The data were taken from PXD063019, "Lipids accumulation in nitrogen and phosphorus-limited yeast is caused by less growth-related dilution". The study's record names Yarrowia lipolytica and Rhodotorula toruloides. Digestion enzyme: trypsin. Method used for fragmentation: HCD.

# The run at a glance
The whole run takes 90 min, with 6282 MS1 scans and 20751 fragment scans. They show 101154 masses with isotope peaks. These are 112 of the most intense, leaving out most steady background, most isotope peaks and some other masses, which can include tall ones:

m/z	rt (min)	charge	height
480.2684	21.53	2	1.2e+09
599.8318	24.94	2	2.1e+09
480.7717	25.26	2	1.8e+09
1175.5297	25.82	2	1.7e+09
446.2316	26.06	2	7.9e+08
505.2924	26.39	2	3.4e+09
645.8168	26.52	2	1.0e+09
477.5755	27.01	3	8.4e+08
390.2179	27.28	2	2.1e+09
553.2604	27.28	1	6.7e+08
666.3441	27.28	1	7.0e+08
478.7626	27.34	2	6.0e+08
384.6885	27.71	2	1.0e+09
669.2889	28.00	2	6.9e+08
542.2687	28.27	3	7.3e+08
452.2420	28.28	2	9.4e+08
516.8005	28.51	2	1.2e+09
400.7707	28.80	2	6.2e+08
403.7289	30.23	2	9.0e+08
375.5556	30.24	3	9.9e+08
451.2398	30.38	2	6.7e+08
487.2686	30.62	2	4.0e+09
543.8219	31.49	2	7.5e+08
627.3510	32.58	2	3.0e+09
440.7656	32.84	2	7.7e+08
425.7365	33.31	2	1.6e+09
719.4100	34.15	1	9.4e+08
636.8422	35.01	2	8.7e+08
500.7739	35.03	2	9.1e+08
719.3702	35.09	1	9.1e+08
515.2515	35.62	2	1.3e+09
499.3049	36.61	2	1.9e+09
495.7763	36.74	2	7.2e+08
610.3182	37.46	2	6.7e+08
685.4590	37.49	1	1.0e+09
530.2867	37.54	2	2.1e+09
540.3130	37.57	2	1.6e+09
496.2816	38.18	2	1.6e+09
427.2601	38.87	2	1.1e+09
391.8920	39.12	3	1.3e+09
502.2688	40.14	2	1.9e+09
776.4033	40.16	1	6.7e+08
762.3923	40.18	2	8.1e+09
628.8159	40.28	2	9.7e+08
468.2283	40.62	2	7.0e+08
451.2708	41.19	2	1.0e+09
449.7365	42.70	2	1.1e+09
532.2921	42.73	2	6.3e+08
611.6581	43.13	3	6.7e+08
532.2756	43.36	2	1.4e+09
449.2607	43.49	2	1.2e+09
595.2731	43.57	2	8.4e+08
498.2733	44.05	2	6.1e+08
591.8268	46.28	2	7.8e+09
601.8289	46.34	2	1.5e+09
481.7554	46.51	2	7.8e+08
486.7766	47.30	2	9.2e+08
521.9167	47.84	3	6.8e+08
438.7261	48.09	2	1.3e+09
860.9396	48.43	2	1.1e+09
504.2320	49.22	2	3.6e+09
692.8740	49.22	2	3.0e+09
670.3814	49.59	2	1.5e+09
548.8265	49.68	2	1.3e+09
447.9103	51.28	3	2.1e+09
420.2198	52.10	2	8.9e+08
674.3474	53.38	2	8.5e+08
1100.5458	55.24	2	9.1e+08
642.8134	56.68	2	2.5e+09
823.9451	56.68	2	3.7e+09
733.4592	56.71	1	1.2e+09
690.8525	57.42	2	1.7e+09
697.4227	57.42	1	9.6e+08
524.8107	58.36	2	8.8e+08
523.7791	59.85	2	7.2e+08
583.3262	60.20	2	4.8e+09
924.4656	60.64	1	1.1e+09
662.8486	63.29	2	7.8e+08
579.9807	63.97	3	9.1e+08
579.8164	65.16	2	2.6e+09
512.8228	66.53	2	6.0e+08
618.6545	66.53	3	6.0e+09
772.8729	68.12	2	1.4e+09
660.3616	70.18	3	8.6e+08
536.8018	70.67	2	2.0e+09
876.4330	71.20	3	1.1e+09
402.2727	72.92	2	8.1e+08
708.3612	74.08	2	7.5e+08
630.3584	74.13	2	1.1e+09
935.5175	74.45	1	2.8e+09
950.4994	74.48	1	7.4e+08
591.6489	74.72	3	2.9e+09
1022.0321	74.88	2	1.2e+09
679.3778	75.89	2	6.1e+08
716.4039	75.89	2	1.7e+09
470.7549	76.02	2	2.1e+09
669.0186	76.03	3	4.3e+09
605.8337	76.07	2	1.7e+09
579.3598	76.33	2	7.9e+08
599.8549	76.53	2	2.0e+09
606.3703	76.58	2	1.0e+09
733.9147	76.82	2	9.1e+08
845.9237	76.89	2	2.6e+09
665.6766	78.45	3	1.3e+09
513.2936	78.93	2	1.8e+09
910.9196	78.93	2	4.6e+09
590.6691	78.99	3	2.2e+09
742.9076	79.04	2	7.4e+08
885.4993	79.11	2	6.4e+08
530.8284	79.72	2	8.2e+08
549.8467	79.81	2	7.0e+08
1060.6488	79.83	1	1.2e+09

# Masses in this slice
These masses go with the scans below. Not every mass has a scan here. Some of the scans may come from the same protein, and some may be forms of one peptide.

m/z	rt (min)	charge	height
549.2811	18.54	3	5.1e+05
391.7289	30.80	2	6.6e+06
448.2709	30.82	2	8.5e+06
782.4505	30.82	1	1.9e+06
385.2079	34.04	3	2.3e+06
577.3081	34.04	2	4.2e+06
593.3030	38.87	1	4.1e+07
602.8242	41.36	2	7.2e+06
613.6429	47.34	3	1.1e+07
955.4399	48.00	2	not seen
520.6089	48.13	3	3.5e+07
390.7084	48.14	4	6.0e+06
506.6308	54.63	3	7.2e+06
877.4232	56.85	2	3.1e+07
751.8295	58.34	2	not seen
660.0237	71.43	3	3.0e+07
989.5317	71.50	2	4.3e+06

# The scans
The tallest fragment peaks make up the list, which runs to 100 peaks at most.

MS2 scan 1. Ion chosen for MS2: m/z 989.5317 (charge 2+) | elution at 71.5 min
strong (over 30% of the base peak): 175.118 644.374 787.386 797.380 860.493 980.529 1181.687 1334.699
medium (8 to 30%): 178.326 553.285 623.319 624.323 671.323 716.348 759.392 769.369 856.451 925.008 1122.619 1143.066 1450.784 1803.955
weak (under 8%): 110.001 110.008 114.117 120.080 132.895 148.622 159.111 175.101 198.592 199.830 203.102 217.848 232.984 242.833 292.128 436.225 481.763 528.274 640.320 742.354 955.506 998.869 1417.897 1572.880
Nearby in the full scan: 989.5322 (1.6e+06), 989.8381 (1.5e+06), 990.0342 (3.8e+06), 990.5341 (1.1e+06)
Fragment ions: y1 at 175.118, b4 at 528.274, y5 at 644.374, y6 at 759.392, b7 at 797.380, y7 at 856.451, y15++ at 860.493, y16++ at 925.008, y8 at 955.506, parent-H2O++ at 980.529, b10 at 1122.619, y10 at 1181.687, b12 at 1334.699, y13 at 1450.784, b16 at 1803.955
Shortlist:
1. EEIRPGDIIVPDQIIDR [99%]

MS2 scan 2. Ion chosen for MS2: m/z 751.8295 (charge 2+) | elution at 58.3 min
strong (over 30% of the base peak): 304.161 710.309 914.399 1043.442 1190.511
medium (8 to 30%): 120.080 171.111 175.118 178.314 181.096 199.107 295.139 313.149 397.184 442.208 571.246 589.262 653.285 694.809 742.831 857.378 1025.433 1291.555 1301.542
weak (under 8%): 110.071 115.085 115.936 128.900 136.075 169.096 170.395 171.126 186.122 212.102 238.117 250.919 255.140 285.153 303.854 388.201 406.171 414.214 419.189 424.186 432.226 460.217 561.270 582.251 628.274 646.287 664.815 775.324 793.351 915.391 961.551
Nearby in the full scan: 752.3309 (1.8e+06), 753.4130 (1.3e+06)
Fragment ions: imm F at 120.080, imm Y at 136.075, int PT-CO at 171.111, y1 at 175.118, int PT-H2O at 181.096, int PT at 199.107, b3 at 212.102, a4 at 285.153, b4-H2O at 295.139, y2 at 304.161, b4 at 313.149, y3 at 419.189, a5 at 432.226, b5-H2O at 442.208, b5 at 460.217, b6-H2O at 571.246, y4 at 582.251, b6 at 589.262, b7-H2O at 628.274, b7 at 646.287, y5 at 653.285, y12++ at 694.809, y6 at 710.309, parent-H2O++ at 742.831, b8 at 793.351, y7 at 857.378, y8 at 914.399, y9-H2O at 1025.433, y9 at 1043.442, y10 at 1190.511, y11 at 1291.555
Shortlist:
1. GGPTFEGFGAYDER [99%]

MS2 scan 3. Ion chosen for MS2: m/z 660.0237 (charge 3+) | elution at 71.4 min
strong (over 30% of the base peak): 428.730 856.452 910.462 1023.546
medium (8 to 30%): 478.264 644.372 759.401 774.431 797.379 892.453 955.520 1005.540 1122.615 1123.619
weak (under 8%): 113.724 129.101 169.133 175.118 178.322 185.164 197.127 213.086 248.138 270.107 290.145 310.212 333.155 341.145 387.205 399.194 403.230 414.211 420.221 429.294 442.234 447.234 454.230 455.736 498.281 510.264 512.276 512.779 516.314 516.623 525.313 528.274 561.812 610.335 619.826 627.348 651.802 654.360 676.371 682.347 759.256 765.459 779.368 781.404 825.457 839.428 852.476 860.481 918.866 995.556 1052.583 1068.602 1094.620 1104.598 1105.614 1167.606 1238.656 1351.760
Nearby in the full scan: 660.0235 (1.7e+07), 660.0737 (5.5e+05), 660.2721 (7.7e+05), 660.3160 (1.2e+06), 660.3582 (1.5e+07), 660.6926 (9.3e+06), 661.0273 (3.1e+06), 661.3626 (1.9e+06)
The same neutral mass as scan 1, in a different charge state and at about the same time. Shared peaks include that scan's b4, b7, b10, y1, y5, y6, y7 and y8.
Fragment ions: int VP-CO at 169.133, y1 at 175.118, int VP at 197.127, int PD at 213.086, int PGD at 270.107, y2 at 290.145, int IVP at 310.212, int PDQ at 341.145, b7++ at 399.194, y3 at 403.230, y7-NH3++ at 420.221, y7++ at 428.730, int PDQI at 454.230, b8++ at 455.736, y8++ at 478.264, b4-H2O at 510.264, b9++ at 512.276, b9++ 13C at 512.779, y4 at 516.314, b4 at 528.274, b10++ at 561.812, b11++ at 610.335, y5-NH3 at 627.348, y5 at 644.372, a6 at 654.360, b6 at 682.347, y6 at 759.401, b7-H2O at 779.368, b7 at 797.379, y7-NH3 at 839.428, y7 at 856.452, b8-H2O at 892.453, b8 at 910.462, y8 at 955.520, b9-H2O at 1005.540, b9 at 1023.546, y9 at 1068.602, a10 at 1094.620, b10-H2O at 1104.598, b10 at 1122.615, b10 13C at 1123.619
Shortlist:
1. EEIRPGDIIVPDQIIDR [99%]
Probable second peptide in the scan: QFGVPVIADGGISNVGHIAK (3+), giving b3 at 333.155, y5 at 525.313, y8 at 825.457, y10 at 995.556, y11 at 1052.583, y12 at 1167.606, y13 at 1238.656

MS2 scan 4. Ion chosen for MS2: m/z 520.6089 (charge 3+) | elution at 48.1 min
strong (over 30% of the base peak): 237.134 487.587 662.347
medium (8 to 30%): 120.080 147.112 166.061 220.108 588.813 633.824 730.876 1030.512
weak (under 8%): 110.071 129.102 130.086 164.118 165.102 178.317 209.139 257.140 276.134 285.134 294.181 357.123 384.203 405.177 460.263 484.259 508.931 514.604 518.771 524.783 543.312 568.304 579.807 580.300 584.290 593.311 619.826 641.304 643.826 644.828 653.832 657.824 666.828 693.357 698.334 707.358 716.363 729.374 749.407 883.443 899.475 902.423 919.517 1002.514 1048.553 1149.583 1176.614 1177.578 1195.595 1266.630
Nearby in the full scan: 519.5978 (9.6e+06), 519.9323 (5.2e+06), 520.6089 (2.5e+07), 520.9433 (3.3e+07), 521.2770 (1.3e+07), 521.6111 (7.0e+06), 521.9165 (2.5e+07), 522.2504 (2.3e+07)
Fragment ions: imm H at 110.071, imm F at 120.080, y1-H2O at 129.102, y1-NH3 at 130.086, y1 at 147.112, a2 at 209.139, b2 at 237.134, int HF-CO at 257.140, int FQ at 276.134, int HF at 285.134, y2 at 294.181, b3 at 384.203, int FQE at 405.177, y8++ at 460.263, b8++ at 484.259, y12+++ at 487.587, parent-H2O+++ at 514.604, y9++ at 524.783, b10++ at 568.304, y10-H2O++ at 579.807, y10-NH3++ at 580.300, y10++ at 588.813, y5 at 593.311, b11++ at 633.824, b5 at 641.304, y11-NH3++ at 653.832, y11++ at 662.347, b12++ at 707.358, y12++ at 730.876, y6 at 749.407, y8 at 919.517, y9 at 1048.553, y10 at 1176.614, b11 at 1266.630
Shortlist:
1. VHFQEGIRPAMFK [99%]

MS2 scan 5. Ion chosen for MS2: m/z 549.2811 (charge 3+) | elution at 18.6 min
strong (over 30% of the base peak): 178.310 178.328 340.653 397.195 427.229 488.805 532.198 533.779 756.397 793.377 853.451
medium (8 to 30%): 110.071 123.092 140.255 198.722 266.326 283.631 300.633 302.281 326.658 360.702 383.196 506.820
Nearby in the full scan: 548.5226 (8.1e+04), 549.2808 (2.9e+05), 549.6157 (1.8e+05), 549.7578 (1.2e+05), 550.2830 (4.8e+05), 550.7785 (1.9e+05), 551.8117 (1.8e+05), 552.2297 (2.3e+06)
Fragment ions: imm H at 110.071, b5++ at 283.631, b6++ at 340.653, b7++ at 397.195, y8++ at 427.229, y7 at 756.397, b7 at 793.377, y8 at 853.451
Shortlist:
1. HGPHHNIPPSNVPSR [90%]

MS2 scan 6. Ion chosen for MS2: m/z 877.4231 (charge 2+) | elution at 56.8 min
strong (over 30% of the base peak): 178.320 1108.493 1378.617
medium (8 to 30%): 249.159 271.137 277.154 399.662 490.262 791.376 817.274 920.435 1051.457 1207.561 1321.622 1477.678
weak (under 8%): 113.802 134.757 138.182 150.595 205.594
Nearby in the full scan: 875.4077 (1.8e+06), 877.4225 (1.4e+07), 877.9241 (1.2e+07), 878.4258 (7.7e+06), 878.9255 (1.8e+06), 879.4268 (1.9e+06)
Fragment ions: a2 at 249.159, b2 at 277.154, y4 at 490.262, y7 at 791.376, y8 at 920.435, y9 at 1051.457, y10 at 1108.493, y11 at 1207.561, y12 at 1321.622, y13 at 1378.617, y14 at 1477.678
Shortlist:
1. LYVGNVGMEATEESVR [99%]

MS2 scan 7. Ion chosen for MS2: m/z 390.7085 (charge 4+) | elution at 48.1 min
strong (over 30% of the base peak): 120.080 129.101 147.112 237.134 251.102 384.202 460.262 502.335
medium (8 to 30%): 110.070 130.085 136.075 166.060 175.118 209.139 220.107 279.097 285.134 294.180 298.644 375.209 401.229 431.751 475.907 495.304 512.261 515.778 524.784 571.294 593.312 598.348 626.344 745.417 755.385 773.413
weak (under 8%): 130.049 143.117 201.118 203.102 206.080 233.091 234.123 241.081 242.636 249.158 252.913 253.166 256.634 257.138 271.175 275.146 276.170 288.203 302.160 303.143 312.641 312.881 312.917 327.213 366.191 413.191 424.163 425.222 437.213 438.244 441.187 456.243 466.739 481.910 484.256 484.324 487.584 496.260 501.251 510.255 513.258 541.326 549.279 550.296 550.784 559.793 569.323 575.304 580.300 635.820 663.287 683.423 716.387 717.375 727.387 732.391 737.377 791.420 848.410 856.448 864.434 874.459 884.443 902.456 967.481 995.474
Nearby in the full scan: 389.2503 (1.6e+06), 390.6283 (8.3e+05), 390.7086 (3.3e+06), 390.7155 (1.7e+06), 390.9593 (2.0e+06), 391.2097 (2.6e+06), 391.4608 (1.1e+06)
The same neutral mass as scan 4, in a different charge state and at about the same time. Recurring here: that scan's b3, b8++, y1, y2, y5, y8++, y9++ and y12+++.
Fragment ions: imm H at 110.070, imm F at 120.080, y1-H2O at 129.101, y1-NH3 at 130.085, y1 at 147.112, a2 at 209.139, b2 at 237.134, b4++ at 256.634, int HF-CO at 257.138, y2-H2O at 276.170, int HF at 285.134, y2 at 294.180, b5-NH3++ at 312.641, int GIR at 327.213, b3-H2O at 366.191, y6++ at 375.209, b3 at 384.202, int HFQ at 413.191, y3 at 425.222, y7++ at 431.751, y8++ at 460.262, b8++ at 484.256, y12+++ at 487.584, y4 at 496.260, b4 at 512.261, y9-H2O++ at 515.778, y9++ at 524.784, b10-NH3++ at 559.793, y10-NH3++ at 580.300, y5 at 593.312, y6-NH3 at 732.391
Shortlist:
1. VHFQEGIRPAMFK [99%]

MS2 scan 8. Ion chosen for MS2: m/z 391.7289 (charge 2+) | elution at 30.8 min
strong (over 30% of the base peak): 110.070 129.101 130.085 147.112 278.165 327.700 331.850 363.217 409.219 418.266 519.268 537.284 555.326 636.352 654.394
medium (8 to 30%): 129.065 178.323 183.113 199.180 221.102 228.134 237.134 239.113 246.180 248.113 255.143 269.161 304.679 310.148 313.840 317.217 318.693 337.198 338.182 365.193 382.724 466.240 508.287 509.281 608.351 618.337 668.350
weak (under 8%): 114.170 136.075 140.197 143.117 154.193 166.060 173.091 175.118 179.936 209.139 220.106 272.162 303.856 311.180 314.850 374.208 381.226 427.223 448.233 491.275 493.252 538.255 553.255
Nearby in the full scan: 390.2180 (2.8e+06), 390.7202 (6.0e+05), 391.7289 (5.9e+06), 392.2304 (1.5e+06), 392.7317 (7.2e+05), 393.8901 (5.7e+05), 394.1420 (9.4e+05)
Fragment ions: imm H at 110.070, b2 at 129.065, y1-H2O at 129.101, y1-NH3 at 130.085, y1 at 147.112, int TA at 173.091, int VH-CO at 209.139, int HT-H2O at 221.102, b3 at 228.134, int VH at 237.134, int HT at 239.113, y2 at 246.180, y5-H2O++ at 269.161, int TAV at 272.162, y5++ at 278.165, int HTA at 310.148, y3 at 317.217, y6-H2O++ at 318.693, y6++ at 327.700, a4 at 337.198, int VHT at 338.182, y7++ at 363.217, b4 at 365.193, parent-H2O++ at 382.724, int AVHT at 409.219, y4 at 418.266, b5-H2O at 448.233, b5 at 466.240, a6 at 509.281, b6-H2O at 519.268, b6 at 537.284, y5 at 555.326, a7 at 608.351, b7-H2O at 618.337, b7 at 636.352, y6 at 654.394
Shortlist:
1. GAVHTAVK [99%]

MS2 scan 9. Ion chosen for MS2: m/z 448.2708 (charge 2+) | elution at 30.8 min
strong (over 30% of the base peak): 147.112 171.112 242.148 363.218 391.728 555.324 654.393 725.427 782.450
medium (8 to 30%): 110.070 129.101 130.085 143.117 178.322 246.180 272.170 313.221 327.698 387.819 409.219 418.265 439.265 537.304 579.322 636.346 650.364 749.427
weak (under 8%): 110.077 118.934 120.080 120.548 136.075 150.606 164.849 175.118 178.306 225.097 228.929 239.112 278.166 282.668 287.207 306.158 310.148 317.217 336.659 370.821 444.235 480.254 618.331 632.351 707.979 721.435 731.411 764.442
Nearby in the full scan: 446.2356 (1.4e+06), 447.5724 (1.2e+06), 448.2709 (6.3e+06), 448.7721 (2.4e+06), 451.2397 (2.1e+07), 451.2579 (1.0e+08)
Relative to scan 8, this peptide measures about 113.08 Da heavier. The two peak together, so the shorter may have broken off the longer in the ion source. The peaks in common include that scan's y2, y3, y4, y5, y5++, y6, y6++ and y7++. Shifted by that mass: that scan's b2 to 242.148 (b3 here), b5 to 579.322 (b6 here), b6 to 650.364 (b7 here), b7 to 749.427 (b8 here).
Fragment ions: imm H at 110.070, y1-H2O at 129.101, y1-NH3 at 130.085, a2 at 143.117, y1 at 147.112, b2 at 171.112, int HT at 239.112, b3 at 242.148, y2 at 246.180, y5++ at 278.166, int HTA at 310.148, y3 at 317.217, y6++ at 327.698, y7++ at 363.218, y8++ at 391.728, int AVHT at 409.219, y4 at 418.265, parent-H2O++ at 439.265, y5 at 555.324, b6 at 579.322, b7-H2O at 632.351, b7 at 650.364, y6 at 654.393, a8 at 721.435, y7 at 725.427, b8-H2O at 731.411, b8 at 749.427, y8-H2O at 764.442, y8 at 782.450
Shortlist:
1. LGAVHTAVK [99%]

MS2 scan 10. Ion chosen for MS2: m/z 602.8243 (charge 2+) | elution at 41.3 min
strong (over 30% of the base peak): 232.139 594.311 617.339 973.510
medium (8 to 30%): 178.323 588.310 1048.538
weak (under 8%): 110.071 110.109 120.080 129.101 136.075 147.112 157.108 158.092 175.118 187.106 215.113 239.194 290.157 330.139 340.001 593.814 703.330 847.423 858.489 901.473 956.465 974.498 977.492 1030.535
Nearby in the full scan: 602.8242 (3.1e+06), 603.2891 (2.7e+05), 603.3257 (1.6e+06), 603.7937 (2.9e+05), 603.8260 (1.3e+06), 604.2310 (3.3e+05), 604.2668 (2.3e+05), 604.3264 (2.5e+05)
Fragment ions: imm F at 120.080, y1-H2O at 157.108, y1-NH3 at 158.092, y1 at 175.118, y2-NH3 at 215.113, y2 at 232.139, y3-NH3 at 330.139, y6 at 588.310, parent-H2O++ at 593.814, parent-NH3++ at 594.311, b5 at 617.339, y7 at 703.330, b8 at 858.489, y9 at 901.473, b9-NH3 at 956.465, b9 at 973.510, b10 at 1030.535, y10 at 1048.538
Shortlist:
1. RFVVDAVADGR [99%]

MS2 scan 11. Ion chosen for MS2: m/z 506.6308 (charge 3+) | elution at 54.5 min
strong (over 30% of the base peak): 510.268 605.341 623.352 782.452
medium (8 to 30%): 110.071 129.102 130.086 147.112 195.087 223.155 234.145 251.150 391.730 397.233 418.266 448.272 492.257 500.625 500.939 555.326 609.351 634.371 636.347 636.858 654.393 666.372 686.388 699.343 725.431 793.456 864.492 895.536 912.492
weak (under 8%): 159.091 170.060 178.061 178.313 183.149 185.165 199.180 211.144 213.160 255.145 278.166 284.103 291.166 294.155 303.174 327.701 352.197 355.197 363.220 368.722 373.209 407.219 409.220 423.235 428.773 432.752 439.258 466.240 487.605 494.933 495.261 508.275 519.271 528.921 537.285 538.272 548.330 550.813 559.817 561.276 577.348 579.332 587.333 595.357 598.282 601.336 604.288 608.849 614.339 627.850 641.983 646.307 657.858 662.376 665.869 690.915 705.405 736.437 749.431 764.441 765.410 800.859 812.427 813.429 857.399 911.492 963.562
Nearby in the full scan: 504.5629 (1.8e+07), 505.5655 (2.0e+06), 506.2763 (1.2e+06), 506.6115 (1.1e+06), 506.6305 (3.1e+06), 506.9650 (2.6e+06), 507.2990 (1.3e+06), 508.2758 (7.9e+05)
Compared with scan 9, this peptide measures about 622.34 Da heavier. Shared peaks include that scan's y5, y5++, y6, y6++, y7, y7++, y8 and y8++. Shifted by that mass: that scan's b2 to 793.456 (b8 here), b3 to 864.492 (b9 here).
Fragment ions: imm H at 110.071, y1-H2O at 129.102, y1-NH3 at 130.086, y1 at 147.112, a2 at 223.155, b2 at 251.150, y5++ at 278.166, b6-H2O++ at 303.174, y6++ at 327.701, b3 at 352.197, y7++ at 363.220, b7++ at 368.722, int ITAS at 373.209, y8++ at 391.730, b8++ at 397.233, int AVHT at 409.220, y4 at 418.266, b4 at 423.235, b9++ at 432.752, y9++ at 448.272, b5-H2O at 492.257, parent-H2O+++ at 500.625, b5 at 510.268, y11++ at 548.330, b11++ at 550.813, y5 at 555.326, a6 at 595.357, b12++ at 601.336, b6-H2O at 605.341, b6 at 623.352, b13-H2O++ at 627.850, y13++ at 634.371, b13++ at 636.858, y6 at 654.393, b14++ at 686.388, y14++ at 690.915, y7 at 725.431, b7 at 736.437, y8-H2O at 764.441, y8 at 782.452, b8 at 793.456, b9 at 864.492, y9 at 895.536, b10 at 963.562
Shortlist:
1. HITASILGAVHTAVK [99%]

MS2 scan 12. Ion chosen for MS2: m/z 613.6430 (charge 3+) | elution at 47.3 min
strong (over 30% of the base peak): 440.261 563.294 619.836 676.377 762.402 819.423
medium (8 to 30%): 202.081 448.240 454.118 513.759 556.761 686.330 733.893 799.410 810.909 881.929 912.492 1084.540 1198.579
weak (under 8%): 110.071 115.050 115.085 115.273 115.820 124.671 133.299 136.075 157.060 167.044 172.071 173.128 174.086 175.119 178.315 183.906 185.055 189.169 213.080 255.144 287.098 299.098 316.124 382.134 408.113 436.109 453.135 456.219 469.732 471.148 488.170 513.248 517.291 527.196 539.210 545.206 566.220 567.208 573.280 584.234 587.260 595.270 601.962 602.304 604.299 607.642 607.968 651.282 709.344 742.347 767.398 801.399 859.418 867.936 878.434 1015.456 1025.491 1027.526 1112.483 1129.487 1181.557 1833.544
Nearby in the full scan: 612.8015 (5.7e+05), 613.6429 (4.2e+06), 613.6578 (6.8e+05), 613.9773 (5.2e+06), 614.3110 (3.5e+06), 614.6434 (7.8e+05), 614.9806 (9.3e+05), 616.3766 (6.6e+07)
Fragment ions: int NG at 172.071, a2 at 174.086, y1 at 175.119, b2-NH3 at 185.055, b2 at 202.081, y2-NH3 at 255.144, int NGD at 287.098, b3-NH3 at 299.098, b3 at 316.124, y4 at 440.261, y8++ at 448.240, int PSRD at 456.219, b5-NH3 at 471.148, b5 at 488.170, y9++ at 513.759, y10++ at 563.294, b6-NH3 at 584.234, parent-H2O+++ at 607.642, parent-NH3+++ at 607.968, y11++ at 619.836, y12++ at 676.377, y13++ at 733.893, y14++ at 762.402, y15-NH3++ at 810.909, y15++ at 819.423, y16-NH3++ at 867.936
Shortlist:
1. SNNGDIIVMPSRDPAPR [99%]

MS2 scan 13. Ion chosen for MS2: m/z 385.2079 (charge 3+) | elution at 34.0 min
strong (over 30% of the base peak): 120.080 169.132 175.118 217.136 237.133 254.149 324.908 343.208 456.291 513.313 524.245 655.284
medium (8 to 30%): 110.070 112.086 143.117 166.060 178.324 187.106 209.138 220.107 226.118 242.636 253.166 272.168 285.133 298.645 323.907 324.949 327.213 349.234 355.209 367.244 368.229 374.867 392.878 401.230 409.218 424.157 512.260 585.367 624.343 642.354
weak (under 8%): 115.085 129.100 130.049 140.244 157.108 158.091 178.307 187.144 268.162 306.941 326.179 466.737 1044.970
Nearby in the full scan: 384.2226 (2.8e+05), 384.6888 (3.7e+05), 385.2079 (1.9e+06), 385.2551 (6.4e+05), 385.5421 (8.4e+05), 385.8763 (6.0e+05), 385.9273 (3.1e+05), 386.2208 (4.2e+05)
Against scan 4, the neutral mass is about 406.20 Da lighter. Recurring here: that scan's b2. Shifted by that mass: that scan's y5 to 187.106 (y2 here), y6 to 343.208 (y3 here), y8 to 513.313 (y5 here), y9 to 642.354 (y6 here).
Fragment ions: imm H at 110.070, imm R-NH3 at 112.086, imm F at 120.080, y2 at 187.106, a2 at 209.138, b2 at 237.133, y3-NH3 at 326.179, int GIR at 327.213, y3 at 343.208, int IRP at 367.244, y4 at 456.291, b4 at 512.260, y5 at 513.313, y6-H2O at 624.343, y6 at 642.354
Shortlist:
1. VHFQEGIRPA [99%]

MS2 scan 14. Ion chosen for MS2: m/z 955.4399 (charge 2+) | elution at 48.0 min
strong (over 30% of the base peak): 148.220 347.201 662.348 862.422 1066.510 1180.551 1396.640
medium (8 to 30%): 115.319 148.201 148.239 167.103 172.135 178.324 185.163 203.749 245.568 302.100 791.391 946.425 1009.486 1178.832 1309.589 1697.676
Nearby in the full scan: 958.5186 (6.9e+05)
Fragment ions: a2 at 185.163, y3 at 347.201, y6 at 662.348, y7 at 791.391, y8 at 862.422, parent-H2O++ at 946.425, y9 at 1009.486, y10 at 1066.510, y11 at 1180.551, y12 at 1309.589, y13 at 1396.640
Shortlist:
1. VLDGESENGFAESEVATR [99%]

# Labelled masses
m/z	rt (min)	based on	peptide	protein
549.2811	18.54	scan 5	HGPHHNIPPSNVPSR	S-methyl-5'-thioadenosine phosphorylase (A0A061BQ41)
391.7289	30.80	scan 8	GAVHTAVK	S-methyl-5'-thioadenosine phosphorylase (A0A061BQ41)
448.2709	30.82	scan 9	LGAVHTAVK	S-methyl-5'-thioadenosine phosphorylase (A0A061BQ41)
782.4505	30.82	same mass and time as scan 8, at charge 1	GAVHTAVK	S-methyl-5'-thioadenosine phosphorylase (A0A061BQ41)
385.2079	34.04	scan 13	VHFQEGIRPA	Ubiquitin carboxyl-terminal hydrolase (A0A0K3CHM8)
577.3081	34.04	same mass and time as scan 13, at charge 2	VHFQEGIRPA	Ubiquitin carboxyl-terminal hydrolase (A0A0K3CHM8)
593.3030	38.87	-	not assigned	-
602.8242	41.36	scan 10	RFVVDAVADGR	FGENESH: predicted gene_7.9 protein (A0A0K3CFM0)
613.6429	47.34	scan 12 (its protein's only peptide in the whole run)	SNNGDIIVMPSRDPAPR	PHD-type domain-containing protein (A0A0K3CLF5) (rests on one peptide)
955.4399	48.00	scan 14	VLDGESENGFAESEVATR	FGENESH: predicted gene_7.9 protein (A0A0K3CFM0)
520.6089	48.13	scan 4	VHFQEGIRPAMFK	Ubiquitin carboxyl-terminal hydrolase (A0A0K3CHM8)
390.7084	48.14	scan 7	VHFQEGIRPAMFK	Ubiquitin carboxyl-terminal hydrolase (A0A0K3CHM8)
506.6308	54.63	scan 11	HITASILGAVHTAVK	S-methyl-5'-thioadenosine phosphorylase (A0A061BQ41)
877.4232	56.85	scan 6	LYVGNVGMEATEESVR	BY PROTMAP: gi|472585603|gb|EMS23154.1| splicing factor U2AF 65 kDa subunit [Rhodosporidium toruloides NP11] gi|647400712|emb|CDR46411.1| RHTO0S12e04170g1_1 [Rhodosporidium toruloides] (A0A0K3CPQ8)
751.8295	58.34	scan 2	GGPTFEGFGAYDER	BY PROTMAP: gi|472585603|gb|EMS23154.1| splicing factor U2AF 65 kDa subunit [Rhodosporidium toruloides NP11] gi|647400712|emb|CDR46411.1| RHTO0S12e04170g1_1 [Rhodosporidium toruloides] (A0A0K3CPQ8)
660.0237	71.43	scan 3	EEIRPGDIIVPDQIIDR	S-methyl-5'-thioadenosine phosphorylase (A0A061BQ41)
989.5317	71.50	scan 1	EEIRPGDIIVPDQIIDR	S-methyl-5'-thioadenosine phosphorylase (A0A061BQ41)

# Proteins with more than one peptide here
- Scans 1, 3, 5, 8, 9 and 11: 5 peptides of S-methyl-5'-thioadenosine phosphorylase (RHTO0S_23e02234g, A0A061BQ41). These scans cover residues 70-84, 109-125 and 266-280 of its 354 residues.
- Scans 2 and 6: 2 peptides of BY PROTMAP: gi|472585603|gb|EMS23154.1| splicing factor U2AF 65 kDa subunit [Rhodosporidium toruloides NP11] gi|647400712|emb|CDR46411.1| RHTO0S12e04170g1_1 [Rhodosporidium toruloides] (FGENESH: predicted gene_14.93, A0A0K3CPQ8). These scans cover residues 154-167 and 261-276 of its 610 residues.
- Scans 4, 7 and 13: 2 peptides of Ubiquitin carboxyl-terminal hydrolase (FGENESH: predicted gene_7.236, A0A0K3CHM8). These scans cover residues 405-417 of its 840 residues.
- Scans 10 and 14: 2 peptides of FGENESH: predicted gene_7.9 protein (FGENESH: predicted gene_7.9, A0A0K3CFM0). These scans cover residues 1714-1731 and 2101-2111 of its 2266 residues.